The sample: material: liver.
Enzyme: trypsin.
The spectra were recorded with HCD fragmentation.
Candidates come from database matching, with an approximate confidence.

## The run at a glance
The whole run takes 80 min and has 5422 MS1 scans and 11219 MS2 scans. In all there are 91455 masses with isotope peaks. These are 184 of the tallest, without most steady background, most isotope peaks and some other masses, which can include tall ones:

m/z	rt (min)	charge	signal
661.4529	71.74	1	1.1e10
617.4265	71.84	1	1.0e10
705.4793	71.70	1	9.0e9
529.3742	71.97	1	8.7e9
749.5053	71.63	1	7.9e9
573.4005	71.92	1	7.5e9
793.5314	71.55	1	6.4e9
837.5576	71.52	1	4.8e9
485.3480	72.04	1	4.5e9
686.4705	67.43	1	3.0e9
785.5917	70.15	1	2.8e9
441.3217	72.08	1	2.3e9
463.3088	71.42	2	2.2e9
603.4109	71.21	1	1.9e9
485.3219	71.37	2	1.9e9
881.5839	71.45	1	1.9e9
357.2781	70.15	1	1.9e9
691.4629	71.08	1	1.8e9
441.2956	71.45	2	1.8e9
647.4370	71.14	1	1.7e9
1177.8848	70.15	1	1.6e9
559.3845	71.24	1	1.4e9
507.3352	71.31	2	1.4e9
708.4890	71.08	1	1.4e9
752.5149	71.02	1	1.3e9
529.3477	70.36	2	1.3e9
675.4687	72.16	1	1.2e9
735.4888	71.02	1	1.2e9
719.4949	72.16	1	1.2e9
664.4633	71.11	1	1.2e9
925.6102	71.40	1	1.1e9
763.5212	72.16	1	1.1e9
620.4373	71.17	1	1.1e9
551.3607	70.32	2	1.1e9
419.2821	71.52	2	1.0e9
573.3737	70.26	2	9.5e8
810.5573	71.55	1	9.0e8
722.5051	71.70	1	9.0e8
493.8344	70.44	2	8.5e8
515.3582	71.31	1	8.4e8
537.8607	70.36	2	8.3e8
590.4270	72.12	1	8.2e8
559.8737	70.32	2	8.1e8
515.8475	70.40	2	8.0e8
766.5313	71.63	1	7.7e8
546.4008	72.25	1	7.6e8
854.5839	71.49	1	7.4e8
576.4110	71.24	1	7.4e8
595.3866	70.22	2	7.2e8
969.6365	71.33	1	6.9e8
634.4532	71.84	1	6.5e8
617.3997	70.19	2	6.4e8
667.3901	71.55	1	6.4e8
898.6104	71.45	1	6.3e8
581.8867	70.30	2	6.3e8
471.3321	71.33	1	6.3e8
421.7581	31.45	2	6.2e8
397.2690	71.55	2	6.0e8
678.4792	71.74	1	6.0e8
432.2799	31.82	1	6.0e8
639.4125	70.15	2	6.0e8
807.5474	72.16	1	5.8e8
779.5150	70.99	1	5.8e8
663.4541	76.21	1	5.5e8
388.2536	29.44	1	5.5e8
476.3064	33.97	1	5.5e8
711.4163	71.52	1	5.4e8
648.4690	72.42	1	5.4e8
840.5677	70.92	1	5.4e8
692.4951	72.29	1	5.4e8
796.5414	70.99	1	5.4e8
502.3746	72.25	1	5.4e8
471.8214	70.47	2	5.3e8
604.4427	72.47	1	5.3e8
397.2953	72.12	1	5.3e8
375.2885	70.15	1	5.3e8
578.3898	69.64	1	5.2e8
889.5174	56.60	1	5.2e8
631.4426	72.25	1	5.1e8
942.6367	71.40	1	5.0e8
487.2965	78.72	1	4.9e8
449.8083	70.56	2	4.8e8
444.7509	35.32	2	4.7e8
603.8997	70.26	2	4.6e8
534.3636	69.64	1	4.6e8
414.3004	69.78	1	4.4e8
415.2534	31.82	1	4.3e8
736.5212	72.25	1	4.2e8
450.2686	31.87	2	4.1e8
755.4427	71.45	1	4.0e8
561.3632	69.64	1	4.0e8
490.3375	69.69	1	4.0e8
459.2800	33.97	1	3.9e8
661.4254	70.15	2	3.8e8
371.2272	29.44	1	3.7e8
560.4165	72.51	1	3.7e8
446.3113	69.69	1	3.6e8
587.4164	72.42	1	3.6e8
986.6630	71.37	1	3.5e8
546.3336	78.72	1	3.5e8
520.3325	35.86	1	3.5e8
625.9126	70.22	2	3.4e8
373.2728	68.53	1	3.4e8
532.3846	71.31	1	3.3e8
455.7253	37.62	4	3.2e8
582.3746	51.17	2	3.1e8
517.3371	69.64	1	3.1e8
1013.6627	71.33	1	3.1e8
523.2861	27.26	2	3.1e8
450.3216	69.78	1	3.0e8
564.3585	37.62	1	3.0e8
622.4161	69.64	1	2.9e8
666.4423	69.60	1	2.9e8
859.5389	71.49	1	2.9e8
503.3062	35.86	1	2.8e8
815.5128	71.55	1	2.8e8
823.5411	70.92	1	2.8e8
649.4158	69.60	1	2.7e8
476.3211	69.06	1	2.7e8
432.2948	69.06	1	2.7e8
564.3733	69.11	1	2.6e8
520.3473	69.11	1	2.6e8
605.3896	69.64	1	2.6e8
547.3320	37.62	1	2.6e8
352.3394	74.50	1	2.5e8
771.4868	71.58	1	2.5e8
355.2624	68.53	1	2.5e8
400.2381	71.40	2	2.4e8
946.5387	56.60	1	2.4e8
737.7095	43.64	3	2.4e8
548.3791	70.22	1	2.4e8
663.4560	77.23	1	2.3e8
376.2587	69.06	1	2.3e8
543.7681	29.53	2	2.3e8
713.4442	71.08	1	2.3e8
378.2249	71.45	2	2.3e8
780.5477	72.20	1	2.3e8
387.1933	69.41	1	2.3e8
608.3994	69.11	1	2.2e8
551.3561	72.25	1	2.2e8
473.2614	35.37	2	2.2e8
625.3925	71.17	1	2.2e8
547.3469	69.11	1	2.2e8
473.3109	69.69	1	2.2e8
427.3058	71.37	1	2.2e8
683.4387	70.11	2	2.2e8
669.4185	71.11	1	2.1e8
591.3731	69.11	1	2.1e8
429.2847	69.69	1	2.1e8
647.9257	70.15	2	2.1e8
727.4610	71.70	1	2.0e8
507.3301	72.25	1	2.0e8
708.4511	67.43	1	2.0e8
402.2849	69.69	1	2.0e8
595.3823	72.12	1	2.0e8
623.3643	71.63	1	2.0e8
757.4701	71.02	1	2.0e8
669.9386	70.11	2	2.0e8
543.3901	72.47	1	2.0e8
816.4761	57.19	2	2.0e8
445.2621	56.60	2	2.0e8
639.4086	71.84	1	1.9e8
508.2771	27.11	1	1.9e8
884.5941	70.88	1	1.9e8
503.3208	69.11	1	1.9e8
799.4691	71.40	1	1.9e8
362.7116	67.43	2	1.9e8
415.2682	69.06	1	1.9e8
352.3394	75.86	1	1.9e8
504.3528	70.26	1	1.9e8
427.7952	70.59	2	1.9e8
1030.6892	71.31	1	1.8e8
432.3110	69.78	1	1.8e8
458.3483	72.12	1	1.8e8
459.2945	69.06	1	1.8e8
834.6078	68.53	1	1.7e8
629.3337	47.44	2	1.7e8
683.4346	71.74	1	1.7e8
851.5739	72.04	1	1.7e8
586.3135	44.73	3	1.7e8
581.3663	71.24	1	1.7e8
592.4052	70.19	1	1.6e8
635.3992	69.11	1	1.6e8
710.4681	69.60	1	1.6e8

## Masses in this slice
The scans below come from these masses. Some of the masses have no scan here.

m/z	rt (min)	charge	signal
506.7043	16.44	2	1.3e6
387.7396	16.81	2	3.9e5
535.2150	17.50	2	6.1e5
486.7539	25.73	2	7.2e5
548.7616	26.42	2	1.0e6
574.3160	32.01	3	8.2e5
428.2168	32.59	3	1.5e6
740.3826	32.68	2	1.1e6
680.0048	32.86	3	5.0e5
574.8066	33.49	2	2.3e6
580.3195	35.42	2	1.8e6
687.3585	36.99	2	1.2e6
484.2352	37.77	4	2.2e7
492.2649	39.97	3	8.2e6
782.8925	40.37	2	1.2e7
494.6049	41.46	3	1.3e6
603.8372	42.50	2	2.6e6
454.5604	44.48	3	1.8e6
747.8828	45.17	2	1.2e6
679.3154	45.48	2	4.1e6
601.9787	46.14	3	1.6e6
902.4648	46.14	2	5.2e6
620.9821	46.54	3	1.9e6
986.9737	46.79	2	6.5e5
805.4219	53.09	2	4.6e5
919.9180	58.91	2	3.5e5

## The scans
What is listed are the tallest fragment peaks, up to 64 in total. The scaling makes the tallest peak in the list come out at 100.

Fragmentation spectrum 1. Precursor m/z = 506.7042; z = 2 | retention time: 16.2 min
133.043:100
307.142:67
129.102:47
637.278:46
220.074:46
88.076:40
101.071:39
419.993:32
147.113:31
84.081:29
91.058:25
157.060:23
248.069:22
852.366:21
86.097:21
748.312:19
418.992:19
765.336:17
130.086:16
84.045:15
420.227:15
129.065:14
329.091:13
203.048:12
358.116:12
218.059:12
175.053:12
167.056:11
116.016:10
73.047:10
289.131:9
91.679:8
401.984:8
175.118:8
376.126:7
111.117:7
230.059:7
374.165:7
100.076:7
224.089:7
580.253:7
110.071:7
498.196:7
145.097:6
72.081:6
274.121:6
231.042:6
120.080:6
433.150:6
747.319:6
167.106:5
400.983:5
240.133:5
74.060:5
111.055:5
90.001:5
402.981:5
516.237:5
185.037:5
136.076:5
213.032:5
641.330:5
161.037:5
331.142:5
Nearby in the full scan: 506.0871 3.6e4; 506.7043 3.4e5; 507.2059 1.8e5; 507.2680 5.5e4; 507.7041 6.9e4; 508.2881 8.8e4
Top hit: C[+57.0215]SQGC[+57.0215]IC[+57.0215]K - secure, 99%
Assignments: y1 = 147.113, y2 = 307.142, y3 = 420.227, y4 = 580.253, y5 = 637.278, y6 = 765.336, y7 = 852.366, b2 = 248.069, b3 = 376.126, b4 = 433.150, y1-18 = 129.102, y1-17 = 130.086, y2-18 = 289.131, y6-17 = 748.312, b2-18 = 230.059, b3-18 = 358.116, a1 = 133.043, a2 = 220.074, internal-GC[+57.0215] = 218.059, internal-C[+57.0215]I = 274.121, internal-GC[+57.0215]I = 331.142, immonium Q-17 = 84.045, immonium K-17 = 84.081, immonium L/I = 86.097, immonium Q = 101.071

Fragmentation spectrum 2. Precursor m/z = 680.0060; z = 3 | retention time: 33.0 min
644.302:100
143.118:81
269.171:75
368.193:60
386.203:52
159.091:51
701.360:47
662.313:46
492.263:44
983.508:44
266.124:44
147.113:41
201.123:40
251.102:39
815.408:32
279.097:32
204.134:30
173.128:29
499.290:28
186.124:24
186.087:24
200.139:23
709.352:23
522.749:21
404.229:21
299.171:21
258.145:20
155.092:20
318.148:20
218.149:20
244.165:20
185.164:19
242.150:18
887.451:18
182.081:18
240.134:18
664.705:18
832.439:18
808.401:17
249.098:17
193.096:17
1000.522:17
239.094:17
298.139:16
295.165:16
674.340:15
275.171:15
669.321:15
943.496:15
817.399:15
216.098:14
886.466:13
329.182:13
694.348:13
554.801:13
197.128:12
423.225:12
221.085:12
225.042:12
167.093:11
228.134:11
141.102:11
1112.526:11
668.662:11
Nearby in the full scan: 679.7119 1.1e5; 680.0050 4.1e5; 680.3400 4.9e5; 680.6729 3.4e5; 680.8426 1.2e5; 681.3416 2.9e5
Top hit: HQTVLDNTEGKNPAEWAK - secure, 99%
Assignments: y1 = 147.113, y2 = 218.149, y3 = 404.229, y6 = 701.360, y7 = 815.408, y8 = 943.496, y9 = 1000.522, b2 = 266.124, b6 = 694.348, b7 = 808.401, b12(2+) = 669.321, y2-18 = 200.139, y2-17 = 201.123, y10-17 = 1112.526, b2-17 = 249.098, internal-PAE = 298.139, internal-QTV = 329.182, immonium W = 159.091

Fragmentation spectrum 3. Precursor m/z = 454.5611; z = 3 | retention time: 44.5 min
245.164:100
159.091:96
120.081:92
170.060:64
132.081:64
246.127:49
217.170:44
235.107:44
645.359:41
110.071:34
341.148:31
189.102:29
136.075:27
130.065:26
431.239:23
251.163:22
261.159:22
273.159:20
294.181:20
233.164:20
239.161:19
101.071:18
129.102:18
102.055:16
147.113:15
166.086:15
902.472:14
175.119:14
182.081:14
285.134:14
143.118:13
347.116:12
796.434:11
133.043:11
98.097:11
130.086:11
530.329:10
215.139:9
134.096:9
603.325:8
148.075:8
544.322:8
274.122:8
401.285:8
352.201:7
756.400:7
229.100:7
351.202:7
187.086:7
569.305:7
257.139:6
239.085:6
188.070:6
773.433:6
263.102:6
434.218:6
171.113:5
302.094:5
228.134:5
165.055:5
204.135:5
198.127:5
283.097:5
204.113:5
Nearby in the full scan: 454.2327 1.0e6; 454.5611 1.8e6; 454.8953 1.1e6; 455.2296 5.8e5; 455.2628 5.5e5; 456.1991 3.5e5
Top hit: WC[+57.0215]IEQTLHFK - secure, 99%
Assignments: y1 = 147.113, y2 = 294.181, y3 = 431.239, y4 = 544.322, y6 = 773.433, y7 = 902.472, b2 = 347.116, y1-18 = 129.102, y1-17 = 130.086, y6-17 = 756.400, immonium Q = 101.071, immonium E = 102.055, immonium H = 110.071, immonium F = 120.081, immonium C(cam) = 133.043, immonium W = 159.091

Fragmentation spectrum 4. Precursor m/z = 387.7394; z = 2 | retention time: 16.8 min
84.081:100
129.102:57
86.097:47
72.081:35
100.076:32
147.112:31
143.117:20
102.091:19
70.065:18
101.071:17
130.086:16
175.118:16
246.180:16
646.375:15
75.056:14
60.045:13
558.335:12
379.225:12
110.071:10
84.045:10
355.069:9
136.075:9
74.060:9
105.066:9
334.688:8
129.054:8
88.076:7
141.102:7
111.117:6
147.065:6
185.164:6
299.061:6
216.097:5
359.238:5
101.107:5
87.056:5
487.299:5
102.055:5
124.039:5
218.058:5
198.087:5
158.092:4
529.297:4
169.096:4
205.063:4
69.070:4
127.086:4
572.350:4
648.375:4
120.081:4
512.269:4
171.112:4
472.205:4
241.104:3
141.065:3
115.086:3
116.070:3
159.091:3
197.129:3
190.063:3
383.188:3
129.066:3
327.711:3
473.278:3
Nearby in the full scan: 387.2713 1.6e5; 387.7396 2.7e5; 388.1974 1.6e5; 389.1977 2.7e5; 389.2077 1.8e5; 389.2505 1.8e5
Top hit: KGLTEVK - probable, 90%
Assignments: y1 = 147.112, y2 = 246.180, y6 = 646.375, b5 = 529.297, y1-18 = 129.102, y1-17 = 130.086, b2-17 = 169.096, b5-17 = 512.269, a1 = 101.107, precursor-17(2+) = 379.225, immonium V = 72.081, immonium T = 74.060, immonium E-18 = 84.045, immonium K-17 = 84.081, immonium L/I = 86.097, immonium E = 102.055

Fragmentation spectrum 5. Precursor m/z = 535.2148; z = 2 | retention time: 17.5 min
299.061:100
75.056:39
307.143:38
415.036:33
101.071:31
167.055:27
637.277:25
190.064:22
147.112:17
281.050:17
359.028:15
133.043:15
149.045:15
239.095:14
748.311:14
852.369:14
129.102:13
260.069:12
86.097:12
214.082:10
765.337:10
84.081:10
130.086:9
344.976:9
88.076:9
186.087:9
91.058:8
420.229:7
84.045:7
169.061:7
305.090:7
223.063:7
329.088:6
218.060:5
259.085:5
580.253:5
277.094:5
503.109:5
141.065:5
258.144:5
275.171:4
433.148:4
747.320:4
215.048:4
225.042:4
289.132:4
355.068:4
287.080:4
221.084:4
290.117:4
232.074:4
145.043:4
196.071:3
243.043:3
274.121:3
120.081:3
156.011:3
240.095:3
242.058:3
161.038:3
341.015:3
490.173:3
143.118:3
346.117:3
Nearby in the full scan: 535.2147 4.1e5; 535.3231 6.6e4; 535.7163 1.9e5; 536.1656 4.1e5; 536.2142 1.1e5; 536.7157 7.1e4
Relative to scan 1, the neutral mass is about 57.02 Da heavier. The peaks in common include scan 1's y1, y2, y3, y4, y5, y6 and y7. Moved by the same mass: scan 1's b2 to 305.090, b3 to 433.148, b4 to 490.173.
Top hit: [+57.0215]-C[+57.0215]SQGC[+57.0215]IC[+57.0215]K - probable, 90%
Assignments: y1 = 147.112, y2 = 307.143, y3 = 420.229, y4 = 580.253, y5 = 637.277, y6 = 765.337, y7 = 852.369, b1 = 218.060, b2 = 305.090, b3 = 433.148, b4 = 490.173, y1-18 = 129.102, y1-17 = 130.086, y2-18 = 289.132, y2-17 = 290.117, y6-17 = 748.311, b2-18 = 287.080, a1 = 190.064, a2 = 277.094, internal-QGC[+57.0215] = 346.117, immonium Q-17 = 84.045, immonium K-17 = 84.081, immonium L/I = 86.097, immonium Q = 101.071, immonium C(cam) = 133.043

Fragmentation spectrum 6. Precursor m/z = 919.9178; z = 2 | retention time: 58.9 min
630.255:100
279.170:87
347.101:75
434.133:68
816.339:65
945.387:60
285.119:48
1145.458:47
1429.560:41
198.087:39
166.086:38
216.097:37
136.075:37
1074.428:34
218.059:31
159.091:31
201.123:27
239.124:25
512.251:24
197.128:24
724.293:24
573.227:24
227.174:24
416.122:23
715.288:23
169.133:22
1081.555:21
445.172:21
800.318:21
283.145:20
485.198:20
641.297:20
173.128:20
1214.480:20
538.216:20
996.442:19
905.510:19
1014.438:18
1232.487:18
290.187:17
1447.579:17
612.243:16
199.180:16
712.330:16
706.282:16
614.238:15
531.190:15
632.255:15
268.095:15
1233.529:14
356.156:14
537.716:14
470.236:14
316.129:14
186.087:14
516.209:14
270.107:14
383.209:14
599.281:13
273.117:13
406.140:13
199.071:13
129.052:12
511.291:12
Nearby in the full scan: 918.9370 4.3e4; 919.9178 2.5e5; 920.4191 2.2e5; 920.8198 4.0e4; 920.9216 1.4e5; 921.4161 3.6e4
Top hit: C[+57.0215]GESPVWEEASQSLLF - secure, 99%
Assignments: y1 = 166.086, y2 = 279.170, b2 = 218.059, b3 = 347.101, b4 = 434.133, b5 = 531.190, b6 = 630.255, b7 = 816.339, b8 = 945.387, b9 = 1074.428, b10 = 1145.458, b11 = 1232.487, b13 = 1447.579, b4-18 = 416.122, b6-18 = 612.243, b11-18 = 1214.480, b13-18 = 1429.560, a4 = 406.140, internal-PV-28 = 169.133, internal-SL-28 = 173.128, internal-PV = 197.128, internal-SQ-18 = 198.087, internal-LL-28 = 199.180, internal-SL = 201.123, internal-SQ = 216.097, internal-LL = 227.174, internal-WE = 316.129, internal-PVW = 383.209, internal-WEE = 445.172, internal-SPVW = 470.236, internal-PVWE = 512.251, internal-WEEA = 516.209, internal-PVWEE = 641.297, internal-PVWEEA = 712.330, immonium W = 159.091

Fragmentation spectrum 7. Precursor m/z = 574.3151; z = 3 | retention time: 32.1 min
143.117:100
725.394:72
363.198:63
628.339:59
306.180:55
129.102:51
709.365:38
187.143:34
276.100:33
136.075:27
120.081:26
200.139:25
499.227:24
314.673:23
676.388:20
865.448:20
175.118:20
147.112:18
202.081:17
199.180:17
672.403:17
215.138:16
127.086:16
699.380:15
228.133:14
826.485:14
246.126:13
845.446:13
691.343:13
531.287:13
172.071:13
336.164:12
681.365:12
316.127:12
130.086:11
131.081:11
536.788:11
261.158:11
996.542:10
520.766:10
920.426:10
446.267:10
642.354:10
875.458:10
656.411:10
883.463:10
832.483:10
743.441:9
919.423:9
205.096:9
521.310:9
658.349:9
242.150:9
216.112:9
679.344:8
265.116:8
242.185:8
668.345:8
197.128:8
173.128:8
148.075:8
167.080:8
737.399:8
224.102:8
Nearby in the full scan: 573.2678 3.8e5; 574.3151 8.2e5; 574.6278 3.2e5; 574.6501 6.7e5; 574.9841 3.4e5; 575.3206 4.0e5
Top hit: none found

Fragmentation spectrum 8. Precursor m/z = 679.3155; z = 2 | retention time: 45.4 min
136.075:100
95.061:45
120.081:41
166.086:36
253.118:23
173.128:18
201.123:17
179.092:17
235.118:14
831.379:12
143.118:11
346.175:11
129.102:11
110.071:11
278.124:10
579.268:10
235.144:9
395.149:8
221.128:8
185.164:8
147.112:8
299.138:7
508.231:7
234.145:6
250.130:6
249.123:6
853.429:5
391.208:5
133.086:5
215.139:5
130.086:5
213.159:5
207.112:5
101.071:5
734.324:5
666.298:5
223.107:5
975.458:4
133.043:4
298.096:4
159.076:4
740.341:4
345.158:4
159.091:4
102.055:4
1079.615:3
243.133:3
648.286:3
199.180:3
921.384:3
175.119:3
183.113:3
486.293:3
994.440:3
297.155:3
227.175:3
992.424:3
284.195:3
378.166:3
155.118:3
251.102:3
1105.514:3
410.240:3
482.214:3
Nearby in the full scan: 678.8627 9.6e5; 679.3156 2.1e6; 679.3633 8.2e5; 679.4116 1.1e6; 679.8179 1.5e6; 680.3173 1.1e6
Top hit: LSYYPHC[+57.0215]LASF - secure, 99%
Assignments: y1 = 166.086, y2 = 253.118, y6 = 734.324, y7 = 831.379, y8 = 994.440, b2 = 201.123, b7 = 921.384, b9 = 1105.514, b2-18 = 183.113, b3-18 = 346.175, a2 = 173.128, internal-AS = 159.076, internal-SY-28 = 223.107, internal-PH = 235.118, internal-SY = 251.102, internal-HC[+57.0215] = 298.096, internal-C[+57.0215]LA = 345.158, internal-PHC[+57.0215] = 395.149, internal-HC[+57.0215]LA = 482.214, internal-PHC[+57.0215]L = 508.231, internal-PHC[+57.0215]LA = 579.268, internal-PHC[+57.0215]LAS = 666.298, immonium H = 110.071, immonium F = 120.081, immonium C(cam) = 133.043, immonium Y = 136.075

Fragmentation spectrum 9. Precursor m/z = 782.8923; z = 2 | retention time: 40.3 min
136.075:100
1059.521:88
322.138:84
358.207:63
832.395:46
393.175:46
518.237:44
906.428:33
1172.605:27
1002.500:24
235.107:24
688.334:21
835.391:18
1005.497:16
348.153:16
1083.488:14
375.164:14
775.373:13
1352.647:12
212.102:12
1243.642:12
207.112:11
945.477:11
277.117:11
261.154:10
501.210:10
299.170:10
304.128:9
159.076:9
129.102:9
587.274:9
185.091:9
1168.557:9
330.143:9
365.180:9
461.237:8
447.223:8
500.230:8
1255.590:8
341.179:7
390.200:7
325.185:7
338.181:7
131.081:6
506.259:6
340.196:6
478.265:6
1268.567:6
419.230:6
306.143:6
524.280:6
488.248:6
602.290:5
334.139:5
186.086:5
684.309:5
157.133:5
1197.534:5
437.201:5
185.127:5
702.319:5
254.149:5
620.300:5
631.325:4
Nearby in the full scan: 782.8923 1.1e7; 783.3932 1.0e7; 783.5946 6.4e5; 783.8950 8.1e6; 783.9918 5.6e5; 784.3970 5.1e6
Top hit: SAYALGGLGSGIC[+57.0215]PNK - secure, 99%
Assignments: y2 = 261.154, y3 = 358.207, y4 = 518.237, y5 = 631.325, y7 = 775.373, y8 = 832.395, y9 = 945.477, y10 = 1002.500, y11 = 1059.521, y12 = 1172.605, y13 = 1243.642, b2 = 159.076, b3 = 322.138, b4 = 393.175, b5 = 506.259, b7 = 620.300, y1-18 = 129.102, y3-18 = 340.196, y3-17 = 341.179, y4-18 = 500.230, y4-17 = 501.210, b3-18 = 304.128, b4-18 = 375.164, b5-18 = 488.248, b7-18 = 602.290, a2 = 131.081, a4 = 365.180, a5 = 478.265, internal-AL-28 = 157.133, internal-AL = 185.127, internal-AY-28 = 207.112, internal-PN = 212.102, internal-AY = 235.107, internal-ALGG = 299.170, internal-AYA = 306.143, internal-AYAL = 419.230, immonium Y = 136.075

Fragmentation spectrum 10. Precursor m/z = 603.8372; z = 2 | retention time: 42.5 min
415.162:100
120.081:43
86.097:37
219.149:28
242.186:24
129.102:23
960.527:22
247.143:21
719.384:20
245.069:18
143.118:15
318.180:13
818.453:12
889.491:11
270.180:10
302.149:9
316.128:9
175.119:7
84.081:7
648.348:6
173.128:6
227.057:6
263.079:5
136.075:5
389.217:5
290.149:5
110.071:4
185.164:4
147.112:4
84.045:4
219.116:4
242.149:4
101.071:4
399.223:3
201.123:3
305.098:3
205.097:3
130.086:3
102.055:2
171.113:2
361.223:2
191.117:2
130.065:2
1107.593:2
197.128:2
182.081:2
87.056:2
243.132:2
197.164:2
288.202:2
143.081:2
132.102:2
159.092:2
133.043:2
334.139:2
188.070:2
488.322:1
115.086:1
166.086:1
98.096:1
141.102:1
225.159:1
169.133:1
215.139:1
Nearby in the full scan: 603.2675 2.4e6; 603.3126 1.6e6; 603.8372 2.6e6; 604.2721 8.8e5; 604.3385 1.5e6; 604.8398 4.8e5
Top hit: VFAAVAC[+57.0215]TVLR - secure, 99%
Assignments: y1 = 175.119, y2 = 288.202, y4 = 488.322, y5 = 648.348, y6 = 719.384, y7 = 818.453, y8 = 889.491, y9 = 960.527, y10 = 1107.593, b2 = 247.143, b3 = 318.180, b4 = 389.217, a2 = 219.149, a4 = 361.223, internal-AA-28 = 115.086, internal-AA = 143.081, internal-AV-28 = 143.118, internal-AV = 171.113, internal-TV-28 = 173.128, internal-TV = 201.123, internal-AAV = 242.149, internal-FAA = 290.149, immonium L/I = 86.097, immonium F = 120.081, immonium C(cam) = 133.043

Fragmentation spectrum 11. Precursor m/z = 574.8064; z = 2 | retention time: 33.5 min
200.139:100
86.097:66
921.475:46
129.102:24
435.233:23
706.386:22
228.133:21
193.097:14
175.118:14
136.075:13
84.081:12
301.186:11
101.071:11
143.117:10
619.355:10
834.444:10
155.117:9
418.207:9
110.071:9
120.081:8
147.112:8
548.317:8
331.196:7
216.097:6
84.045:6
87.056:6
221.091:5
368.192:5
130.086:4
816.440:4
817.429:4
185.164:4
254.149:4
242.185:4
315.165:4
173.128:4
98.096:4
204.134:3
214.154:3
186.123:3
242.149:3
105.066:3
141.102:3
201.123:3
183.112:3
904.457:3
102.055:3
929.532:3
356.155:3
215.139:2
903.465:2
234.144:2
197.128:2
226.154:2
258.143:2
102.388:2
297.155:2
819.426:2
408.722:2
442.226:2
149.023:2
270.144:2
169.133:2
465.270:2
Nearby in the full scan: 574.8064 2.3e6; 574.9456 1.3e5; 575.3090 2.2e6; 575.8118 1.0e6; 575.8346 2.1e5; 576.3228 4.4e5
Top hit: [+57.0215]-GLSQSALPYR - uncertain, 60%
Assignments: y1 = 175.118, y3 = 435.233, y4 = 548.317, y5 = 619.355, y6 = 706.386, y7 = 834.444, y8 = 921.475, b2 = 228.133, b3 = 315.165, y3-17 = 418.207, y7-18 = 816.440, y7-18(2+) = 408.722, y8-18 = 903.465, y8-17 = 904.457, b3-18 = 297.155, a1 = 87.056, a2 = 200.139, internal-LS-28 = 173.128, internal-LS-18 = 183.112, internal-LS = 201.123, internal-SQ = 216.097, immonium Q-17 = 84.045, immonium L/I = 86.097, immonium Q = 101.071, immonium Y = 136.075

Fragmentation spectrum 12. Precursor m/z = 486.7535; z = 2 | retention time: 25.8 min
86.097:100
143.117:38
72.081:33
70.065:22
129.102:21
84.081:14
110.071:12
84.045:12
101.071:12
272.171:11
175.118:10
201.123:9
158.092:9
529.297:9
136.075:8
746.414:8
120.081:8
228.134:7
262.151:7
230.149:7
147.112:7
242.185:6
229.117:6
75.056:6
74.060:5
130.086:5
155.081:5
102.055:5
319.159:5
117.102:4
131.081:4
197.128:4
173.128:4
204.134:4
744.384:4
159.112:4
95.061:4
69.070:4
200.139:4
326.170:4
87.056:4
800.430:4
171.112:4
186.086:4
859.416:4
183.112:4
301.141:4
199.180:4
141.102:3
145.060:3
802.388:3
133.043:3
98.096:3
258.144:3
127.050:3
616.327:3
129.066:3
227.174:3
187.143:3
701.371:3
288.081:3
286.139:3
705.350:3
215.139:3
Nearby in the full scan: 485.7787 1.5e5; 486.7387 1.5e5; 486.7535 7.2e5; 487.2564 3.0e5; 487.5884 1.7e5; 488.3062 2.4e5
Top hit: IDGASPLD[+57.0215]K - favoured, 75%
Assignments: y1 = 147.112, y2 = 319.159, y4 = 529.297, y5 = 616.327, y7 = 744.384, y8 = 859.416, b2 = 229.117, b3 = 286.139, y1-18 = 129.102, y1-17 = 130.086, a2 = 201.123, a3 = 258.144, immonium P = 70.065, immonium K-17 = 84.081, immonium L/I = 86.097

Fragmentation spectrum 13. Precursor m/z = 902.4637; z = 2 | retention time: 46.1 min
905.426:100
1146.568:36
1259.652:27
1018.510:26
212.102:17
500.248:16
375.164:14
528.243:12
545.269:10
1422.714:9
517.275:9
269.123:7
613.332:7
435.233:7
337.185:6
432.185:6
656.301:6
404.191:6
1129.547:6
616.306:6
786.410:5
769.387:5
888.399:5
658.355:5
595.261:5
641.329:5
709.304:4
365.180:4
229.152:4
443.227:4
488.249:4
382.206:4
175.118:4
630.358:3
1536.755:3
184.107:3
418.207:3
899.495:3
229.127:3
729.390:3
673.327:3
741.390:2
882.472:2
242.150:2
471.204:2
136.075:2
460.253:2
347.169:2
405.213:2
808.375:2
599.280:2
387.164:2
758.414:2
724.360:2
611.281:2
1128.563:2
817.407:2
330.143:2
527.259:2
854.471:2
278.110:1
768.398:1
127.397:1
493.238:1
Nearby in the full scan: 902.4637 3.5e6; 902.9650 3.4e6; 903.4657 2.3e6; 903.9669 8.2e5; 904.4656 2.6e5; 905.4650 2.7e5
Top hit: LGPNYLQIPVNC[+57.0215]PYR - secure, 99%
Assignments: y1 = 175.118, y3 = 435.233, y4 = 595.261, y5 = 709.304, y6 = 808.375, y7 = 905.426, y8 = 1018.510, y9 = 1146.568, y10 = 1259.652, y11 = 1422.714, y12 = 1536.755, y13(2+) = 817.407, b4 = 382.206, b5 = 545.269, b6 = 658.355, b7 = 786.410, b8 = 899.495, y3-17 = 418.207, y7-17 = 888.399, y9-17 = 1129.547, b4-17 = 365.180, b5-18 = 527.259, b5-17 = 528.243, b6-17 = 641.329, b7-18 = 768.398, b7-17 = 769.387, b8-17 = 882.472, a5 = 517.275, a6 = 630.358, a7 = 758.414, internal-PN-28 = 184.107, internal-PN = 212.102, internal-LQ = 242.150, internal-GPN = 269.123, internal-NY = 278.110, internal-PNY = 375.164, internal-YLQ = 405.213, internal-GPNY = 432.185, internal-PVNC[+57.0215] = 471.204, internal-PNYL = 488.249, internal-PNYLQ = 616.306, internal-PNYLQI = 729.390, immonium Y = 136.075

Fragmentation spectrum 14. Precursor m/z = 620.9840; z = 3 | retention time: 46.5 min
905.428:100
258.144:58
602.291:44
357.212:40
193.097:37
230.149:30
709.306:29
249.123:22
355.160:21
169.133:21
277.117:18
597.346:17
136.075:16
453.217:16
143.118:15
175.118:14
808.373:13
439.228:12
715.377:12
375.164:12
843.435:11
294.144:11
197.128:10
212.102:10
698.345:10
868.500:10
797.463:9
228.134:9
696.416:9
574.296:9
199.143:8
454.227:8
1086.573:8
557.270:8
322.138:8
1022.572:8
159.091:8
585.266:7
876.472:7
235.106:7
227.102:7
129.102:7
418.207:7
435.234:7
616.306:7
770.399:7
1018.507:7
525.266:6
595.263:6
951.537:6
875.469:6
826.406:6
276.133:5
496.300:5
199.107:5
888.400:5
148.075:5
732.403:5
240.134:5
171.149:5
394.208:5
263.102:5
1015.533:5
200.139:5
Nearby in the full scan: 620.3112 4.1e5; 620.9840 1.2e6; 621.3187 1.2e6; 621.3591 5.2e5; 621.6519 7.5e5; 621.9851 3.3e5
Against scan 13, this peptide measures about 57.02 Da heavier. Shared peaks include that scan's y1, y3, y4, y5, y6, y7 and y8. Moved by the same mass: that scan's b4 to 439.228, b5 to 602.291, b6 to 715.377, b7 to 843.435.
Top hit: [+57.0215]-LGPNYLQIPVNC[+57.0215]PYR - favoured, 70%
Assignments: y1 = 175.118, y3 = 435.234, y4 = 595.263, y5 = 709.306, y5(2+) = 355.160, y6 = 808.373, y7 = 905.428, y7(2+) = 453.217, y8 = 1018.507, b2 = 228.134, b4 = 439.228, b5 = 602.291, b6 = 715.377, b7 = 843.435, y3-17 = 418.207, y7-17 = 888.400, b5-17 = 585.266, b6-17 = 698.345, b7-17 = 826.406, a1 = 143.118, a2 = 200.139, a5 = 574.296, internal-PV-28 = 169.133, internal-PV = 197.128, internal-PN = 212.102, internal-PNY = 375.164, internal-PNYLQ = 616.306, immonium Y = 136.075

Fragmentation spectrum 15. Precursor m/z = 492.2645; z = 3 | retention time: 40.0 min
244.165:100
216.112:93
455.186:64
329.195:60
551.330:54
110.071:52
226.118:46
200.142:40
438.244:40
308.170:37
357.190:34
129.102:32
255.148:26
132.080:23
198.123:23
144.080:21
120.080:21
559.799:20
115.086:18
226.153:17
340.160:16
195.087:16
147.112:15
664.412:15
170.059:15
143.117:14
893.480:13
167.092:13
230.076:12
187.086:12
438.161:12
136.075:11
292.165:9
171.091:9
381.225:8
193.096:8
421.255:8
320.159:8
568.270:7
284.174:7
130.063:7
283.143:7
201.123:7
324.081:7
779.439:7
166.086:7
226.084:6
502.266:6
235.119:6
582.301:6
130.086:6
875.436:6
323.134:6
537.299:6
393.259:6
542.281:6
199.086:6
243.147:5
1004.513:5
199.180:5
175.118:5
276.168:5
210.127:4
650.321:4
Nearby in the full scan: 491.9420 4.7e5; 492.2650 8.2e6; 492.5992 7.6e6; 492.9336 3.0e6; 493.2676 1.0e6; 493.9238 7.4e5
Top hit: [+57.0215]-WLPQNDLLGHPK - outside chance, 35%
Assignments: y1 = 147.112, y2 = 244.165, y3 = 381.225, y4 = 438.244, y5 = 551.330, y5(2+) = 276.168, y6 = 664.412, y7 = 779.439, y8 = 893.480, y10(2+) = 559.799, b2 = 357.190, b4 = 582.301, y1-18 = 129.102, y1-17 = 130.086, y2-18 = 226.153, y9-17 = 1004.513, y9-18(2+) = 502.266, a1 = 216.112, a2 = 329.195, internal-GH-28 = 167.092, internal-GH = 195.087, internal-PQ-28 = 198.123, internal-PQ = 226.118, internal-ND = 230.076, internal-HP = 235.119, internal-LGH = 308.170, internal-PQN = 340.160, internal-LLGH = 421.255, internal-PQND = 455.186, internal-PQNDL = 568.270, immonium H = 110.071

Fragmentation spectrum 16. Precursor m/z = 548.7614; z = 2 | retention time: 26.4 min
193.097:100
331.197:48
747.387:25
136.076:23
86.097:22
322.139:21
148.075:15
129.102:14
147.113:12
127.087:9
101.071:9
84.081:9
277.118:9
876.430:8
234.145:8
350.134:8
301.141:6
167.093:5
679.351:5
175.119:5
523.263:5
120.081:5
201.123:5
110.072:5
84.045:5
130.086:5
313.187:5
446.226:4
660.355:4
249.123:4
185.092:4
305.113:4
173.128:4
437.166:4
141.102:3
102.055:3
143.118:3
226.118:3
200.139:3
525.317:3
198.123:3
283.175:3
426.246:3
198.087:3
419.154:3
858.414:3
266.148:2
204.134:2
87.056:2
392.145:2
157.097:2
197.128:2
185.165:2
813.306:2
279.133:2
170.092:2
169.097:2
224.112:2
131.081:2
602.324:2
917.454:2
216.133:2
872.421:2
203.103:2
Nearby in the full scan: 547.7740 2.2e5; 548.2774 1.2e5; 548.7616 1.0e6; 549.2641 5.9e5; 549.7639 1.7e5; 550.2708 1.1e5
Top hit: [+57.0215]-YESLTDPSK - probable, 85%
Assignments: y1 = 147.113, y2 = 234.145, y3 = 331.197, y4 = 446.226, y6 = 660.355, y7 = 747.387, y8 = 876.430, b2 = 350.134, b3 = 437.166, y1-18 = 129.102, y1-17 = 130.086, y2-18 = 216.133, y3-18 = 313.187, y8-18 = 858.414, b3-18 = 419.154, a1 = 193.097, a2 = 322.139, internal-PS-28 = 157.097, internal-SL-28 = 173.128, internal-PS = 185.092, internal-SL = 201.123, immonium E-18 = 84.045, immonium K-17 = 84.081, immonium L/I = 86.097, immonium E = 102.055, immonium Y = 136.076

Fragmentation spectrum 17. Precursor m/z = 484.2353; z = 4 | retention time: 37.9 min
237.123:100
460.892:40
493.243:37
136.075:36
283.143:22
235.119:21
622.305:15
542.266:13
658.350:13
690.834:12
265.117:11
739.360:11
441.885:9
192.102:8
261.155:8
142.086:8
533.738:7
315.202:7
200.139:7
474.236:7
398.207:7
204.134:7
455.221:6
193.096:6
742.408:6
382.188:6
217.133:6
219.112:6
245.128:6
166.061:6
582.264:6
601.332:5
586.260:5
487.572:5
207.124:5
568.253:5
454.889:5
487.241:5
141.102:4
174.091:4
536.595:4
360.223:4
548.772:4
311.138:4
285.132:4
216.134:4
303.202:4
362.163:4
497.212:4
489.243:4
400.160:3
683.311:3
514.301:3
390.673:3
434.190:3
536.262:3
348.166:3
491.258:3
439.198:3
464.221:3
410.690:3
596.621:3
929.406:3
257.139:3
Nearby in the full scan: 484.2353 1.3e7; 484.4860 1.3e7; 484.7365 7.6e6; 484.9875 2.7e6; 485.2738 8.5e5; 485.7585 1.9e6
Top hit: unidentified

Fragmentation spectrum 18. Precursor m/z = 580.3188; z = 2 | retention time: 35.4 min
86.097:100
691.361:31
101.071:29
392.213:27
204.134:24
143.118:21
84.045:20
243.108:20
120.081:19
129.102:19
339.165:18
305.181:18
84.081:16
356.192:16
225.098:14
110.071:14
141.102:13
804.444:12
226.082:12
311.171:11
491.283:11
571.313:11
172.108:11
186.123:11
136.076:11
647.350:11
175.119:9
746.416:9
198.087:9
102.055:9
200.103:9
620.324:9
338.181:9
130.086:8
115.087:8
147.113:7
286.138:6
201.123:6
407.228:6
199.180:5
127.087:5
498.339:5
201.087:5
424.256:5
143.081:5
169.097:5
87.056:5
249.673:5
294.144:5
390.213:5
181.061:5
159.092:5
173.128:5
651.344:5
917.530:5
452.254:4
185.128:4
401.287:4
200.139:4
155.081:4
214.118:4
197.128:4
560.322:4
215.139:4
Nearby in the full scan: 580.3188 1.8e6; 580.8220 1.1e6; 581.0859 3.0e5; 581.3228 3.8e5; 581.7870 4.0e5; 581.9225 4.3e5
Top hit: not identified

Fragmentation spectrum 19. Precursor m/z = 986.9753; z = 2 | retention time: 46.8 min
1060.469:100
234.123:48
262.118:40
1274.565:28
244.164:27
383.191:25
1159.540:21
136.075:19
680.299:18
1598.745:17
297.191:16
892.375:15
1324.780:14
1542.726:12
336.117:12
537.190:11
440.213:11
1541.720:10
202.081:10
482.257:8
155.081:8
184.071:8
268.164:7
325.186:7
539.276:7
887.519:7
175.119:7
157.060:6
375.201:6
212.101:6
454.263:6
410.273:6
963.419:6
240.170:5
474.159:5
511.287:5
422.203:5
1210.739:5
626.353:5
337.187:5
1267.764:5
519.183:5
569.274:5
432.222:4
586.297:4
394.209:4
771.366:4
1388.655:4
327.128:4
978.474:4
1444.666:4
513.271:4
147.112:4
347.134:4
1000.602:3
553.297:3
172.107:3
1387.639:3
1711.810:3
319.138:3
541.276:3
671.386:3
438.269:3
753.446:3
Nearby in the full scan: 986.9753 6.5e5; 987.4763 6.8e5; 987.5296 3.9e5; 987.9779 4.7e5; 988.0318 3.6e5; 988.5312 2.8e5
Top hit: [+57.0215]-GFIGPGIDVPAPDMSTGER - favoured, 70%
Assignments: y1 = 175.119, y6 = 680.299, y8 = 892.375, y9 = 963.419, y10 = 1060.469, y11 = 1159.540, y12 = 1274.565, y13 = 1387.639, y14 = 1444.666, y15 = 1541.720, y15(2+) = 771.366, y16 = 1598.745, y17 = 1711.810, b2 = 262.118, b3 = 375.201, b4 = 432.222, b6 = 586.297, a2 = 234.123, internal-GP = 155.081, internal-GPG = 212.101, internal-IGP = 268.164, internal-IGPG = 325.186, internal-PGID = 383.191, internal-PGIDV = 482.257, y15 M+1 = 1542.726

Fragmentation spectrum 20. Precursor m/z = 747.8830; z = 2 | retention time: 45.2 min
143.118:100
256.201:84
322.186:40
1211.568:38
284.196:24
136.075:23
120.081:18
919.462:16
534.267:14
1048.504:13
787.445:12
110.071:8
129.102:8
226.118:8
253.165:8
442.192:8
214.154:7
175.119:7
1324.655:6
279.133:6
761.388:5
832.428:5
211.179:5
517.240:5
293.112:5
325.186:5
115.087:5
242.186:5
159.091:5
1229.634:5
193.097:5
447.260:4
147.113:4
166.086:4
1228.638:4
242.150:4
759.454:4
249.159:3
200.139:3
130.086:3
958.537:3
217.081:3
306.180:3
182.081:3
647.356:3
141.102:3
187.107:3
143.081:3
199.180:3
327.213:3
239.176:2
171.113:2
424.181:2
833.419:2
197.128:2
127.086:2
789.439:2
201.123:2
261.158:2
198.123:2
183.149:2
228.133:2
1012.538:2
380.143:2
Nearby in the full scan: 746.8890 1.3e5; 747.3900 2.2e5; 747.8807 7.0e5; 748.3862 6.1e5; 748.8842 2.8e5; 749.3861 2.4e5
Top hit: [+57.0215]-LLYESANIPDFR - probable, 85%
Assignments: y1 = 175.119, y2 = 322.186, y4 = 534.267, y5 = 647.356, y6 = 761.388, y7 = 832.428, y8 = 919.462, y9 = 1048.504, y10 = 1211.568, y11 = 1324.655, b1 = 171.113, b2 = 284.196, b3 = 447.260, y4-17 = 517.240, a1 = 143.118, a2 = 256.201, internal-NI-28 = 200.139, internal-ES = 217.081, internal-NI = 228.133, internal-YE = 293.112, internal-NIP = 325.186, internal-YES = 380.143, immonium F = 120.081, immonium Y = 136.075

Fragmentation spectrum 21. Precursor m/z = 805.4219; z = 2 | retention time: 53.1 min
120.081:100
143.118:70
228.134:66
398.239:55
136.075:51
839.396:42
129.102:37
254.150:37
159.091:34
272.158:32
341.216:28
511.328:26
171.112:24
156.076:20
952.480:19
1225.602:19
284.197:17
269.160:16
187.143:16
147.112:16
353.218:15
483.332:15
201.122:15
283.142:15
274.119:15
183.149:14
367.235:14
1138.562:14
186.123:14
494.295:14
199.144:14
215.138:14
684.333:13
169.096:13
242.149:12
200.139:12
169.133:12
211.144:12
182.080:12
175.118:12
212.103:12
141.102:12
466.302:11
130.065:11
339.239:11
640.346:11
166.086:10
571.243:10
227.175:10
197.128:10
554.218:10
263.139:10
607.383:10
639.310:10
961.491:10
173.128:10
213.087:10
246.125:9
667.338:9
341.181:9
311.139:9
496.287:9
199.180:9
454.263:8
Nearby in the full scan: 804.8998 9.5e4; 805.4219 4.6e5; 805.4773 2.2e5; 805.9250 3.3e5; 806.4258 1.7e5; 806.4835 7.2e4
Top hit: GLTLSWIGDGNNILH - secure, 99%
Assignments: y1 = 156.076, y2 = 269.160, y4 = 496.287, y8 = 839.396, y9 = 952.480, y10 = 1138.562, y11 = 1225.602, b2 = 171.112, b3 = 272.158, b3-18 = 254.150, b4-18 = 367.235, b5-18 = 454.263, b6-18 = 640.346, a2 = 143.118, internal-NIL = 341.216, immonium W = 159.091

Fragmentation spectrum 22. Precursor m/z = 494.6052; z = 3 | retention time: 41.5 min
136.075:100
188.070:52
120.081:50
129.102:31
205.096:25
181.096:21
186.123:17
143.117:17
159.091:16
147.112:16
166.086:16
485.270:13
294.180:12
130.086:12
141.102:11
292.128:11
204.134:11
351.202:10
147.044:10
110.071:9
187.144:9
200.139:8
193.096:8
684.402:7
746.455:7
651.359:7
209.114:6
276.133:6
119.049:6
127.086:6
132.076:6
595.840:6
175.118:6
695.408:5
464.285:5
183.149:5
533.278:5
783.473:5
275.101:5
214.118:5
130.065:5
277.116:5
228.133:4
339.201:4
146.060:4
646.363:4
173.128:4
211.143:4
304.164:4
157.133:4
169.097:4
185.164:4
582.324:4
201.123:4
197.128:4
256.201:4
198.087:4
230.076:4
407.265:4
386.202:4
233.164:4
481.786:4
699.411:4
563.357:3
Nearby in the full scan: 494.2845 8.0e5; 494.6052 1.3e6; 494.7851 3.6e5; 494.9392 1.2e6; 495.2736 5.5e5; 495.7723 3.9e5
Top hit: YQLDKD[+57.0215]GVVLFK - outside chance, 15% or YQLDK[+57.0215]DGVVLFK - outside chance, 15%
The site of the modification is ambiguous.
Assignments, taking the likeliest candidate: y1 = 147.112, y2 = 294.180, y3 = 407.265, y3(2+) = 204.134, y8(2+) = 481.786, y10(2+) = 595.840, b2 = 292.128, y1-18 = 129.102, y1-17 = 130.086, y11-17(2+) = 651.359, b2-17 = 275.101, internal-QLDK = 485.270, immonium F = 120.081, immonium Y = 136.075

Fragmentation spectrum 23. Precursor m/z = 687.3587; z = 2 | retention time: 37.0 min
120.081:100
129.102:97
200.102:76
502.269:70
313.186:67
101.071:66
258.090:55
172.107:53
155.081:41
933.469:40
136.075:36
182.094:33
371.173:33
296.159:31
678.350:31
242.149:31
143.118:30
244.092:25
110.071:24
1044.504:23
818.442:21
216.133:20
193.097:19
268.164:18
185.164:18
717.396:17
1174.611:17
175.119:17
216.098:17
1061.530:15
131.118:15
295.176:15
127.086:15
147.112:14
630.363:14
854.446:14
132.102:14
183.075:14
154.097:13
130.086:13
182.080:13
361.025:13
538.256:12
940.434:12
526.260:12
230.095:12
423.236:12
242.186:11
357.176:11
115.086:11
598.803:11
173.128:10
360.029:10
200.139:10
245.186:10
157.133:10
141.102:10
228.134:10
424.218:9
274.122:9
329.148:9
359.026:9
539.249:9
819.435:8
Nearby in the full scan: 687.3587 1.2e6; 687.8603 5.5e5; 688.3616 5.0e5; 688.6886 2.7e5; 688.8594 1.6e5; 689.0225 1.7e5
Top hit: QALQDTSKPC[+57.0215]LL - secure, 99%
Assignments: y1 = 132.102, y2 = 245.186, y4 = 502.269, y5 = 630.363, y6 = 717.396, y7 = 818.442, y8 = 933.469, y9 = 1061.530, y10 = 1174.611, b2 = 200.102, b3 = 313.186, y9-17 = 1044.504, b2-18 = 182.094, b2-17 = 183.075, b3-18 = 295.176, b3-17 = 296.159, b4-18 = 423.236, b4-17 = 424.218, b5-18 = 538.256, b5-17 = 539.249, a1 = 101.071, a2 = 172.107, precursor-18(2+) = 678.350, internal-QD-28 = 216.098, internal-SK = 216.133, internal-PC[+57.0215]-28 = 230.095, internal-LQ = 242.149, internal-QD = 244.092, internal-PC[+57.0215] = 258.090, internal-C[+57.0215]L = 274.122, internal-LQD = 357.176, internal-PC[+57.0215]L = 371.173

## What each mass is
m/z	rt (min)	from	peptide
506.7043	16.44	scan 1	C[+57.0215]SQGC[+57.0215]IC[+57.0215]K
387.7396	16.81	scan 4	KGLTEVK
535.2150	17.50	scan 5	[+57.0215]-C[+57.0215]SQGC[+57.0215]IC[+57.0215]K
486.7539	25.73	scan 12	IDGASPLD[+57.0215]K (uncertain)
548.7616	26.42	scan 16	[+57.0215]-YESLTDPSK
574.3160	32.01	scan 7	unknown
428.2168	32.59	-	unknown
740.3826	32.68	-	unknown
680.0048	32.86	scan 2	HQTVLDNTEGKNPAEWAK
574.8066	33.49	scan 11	[+57.0215]-GLSQSALPYR (uncertain)
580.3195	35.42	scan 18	unknown
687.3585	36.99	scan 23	QALQDTSKPC[+57.0215]LL
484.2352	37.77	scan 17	unknown
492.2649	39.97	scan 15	[+57.0215]-WLPQNDLLGHPK (only a guess)
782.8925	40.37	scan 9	SAYALGGLGSGIC[+57.0215]PNK
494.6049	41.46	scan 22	YQLDKD[+57.0215]GVVLFK (only a guess)
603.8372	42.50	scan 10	VFAAVAC[+57.0215]TVLR
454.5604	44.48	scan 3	WC[+57.0215]IEQTLHFK
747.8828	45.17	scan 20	[+57.0215]-LLYESANIPDFR
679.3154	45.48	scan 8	LSYYPHC[+57.0215]LASF
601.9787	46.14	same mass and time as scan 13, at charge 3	LGPNYLQIPVNC[+57.0215]PYR
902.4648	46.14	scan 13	LGPNYLQIPVNC[+57.0215]PYR
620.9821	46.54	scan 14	[+57.0215]-LGPNYLQIPVNC[+57.0215]PYR (uncertain)
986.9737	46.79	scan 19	[+57.0215]-GFIGPGIDVPAPDMSTGER (uncertain)
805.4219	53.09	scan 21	GLTLSWIGDGNNILH
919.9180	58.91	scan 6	C[+57.0215]GESPVWEEASQSLLF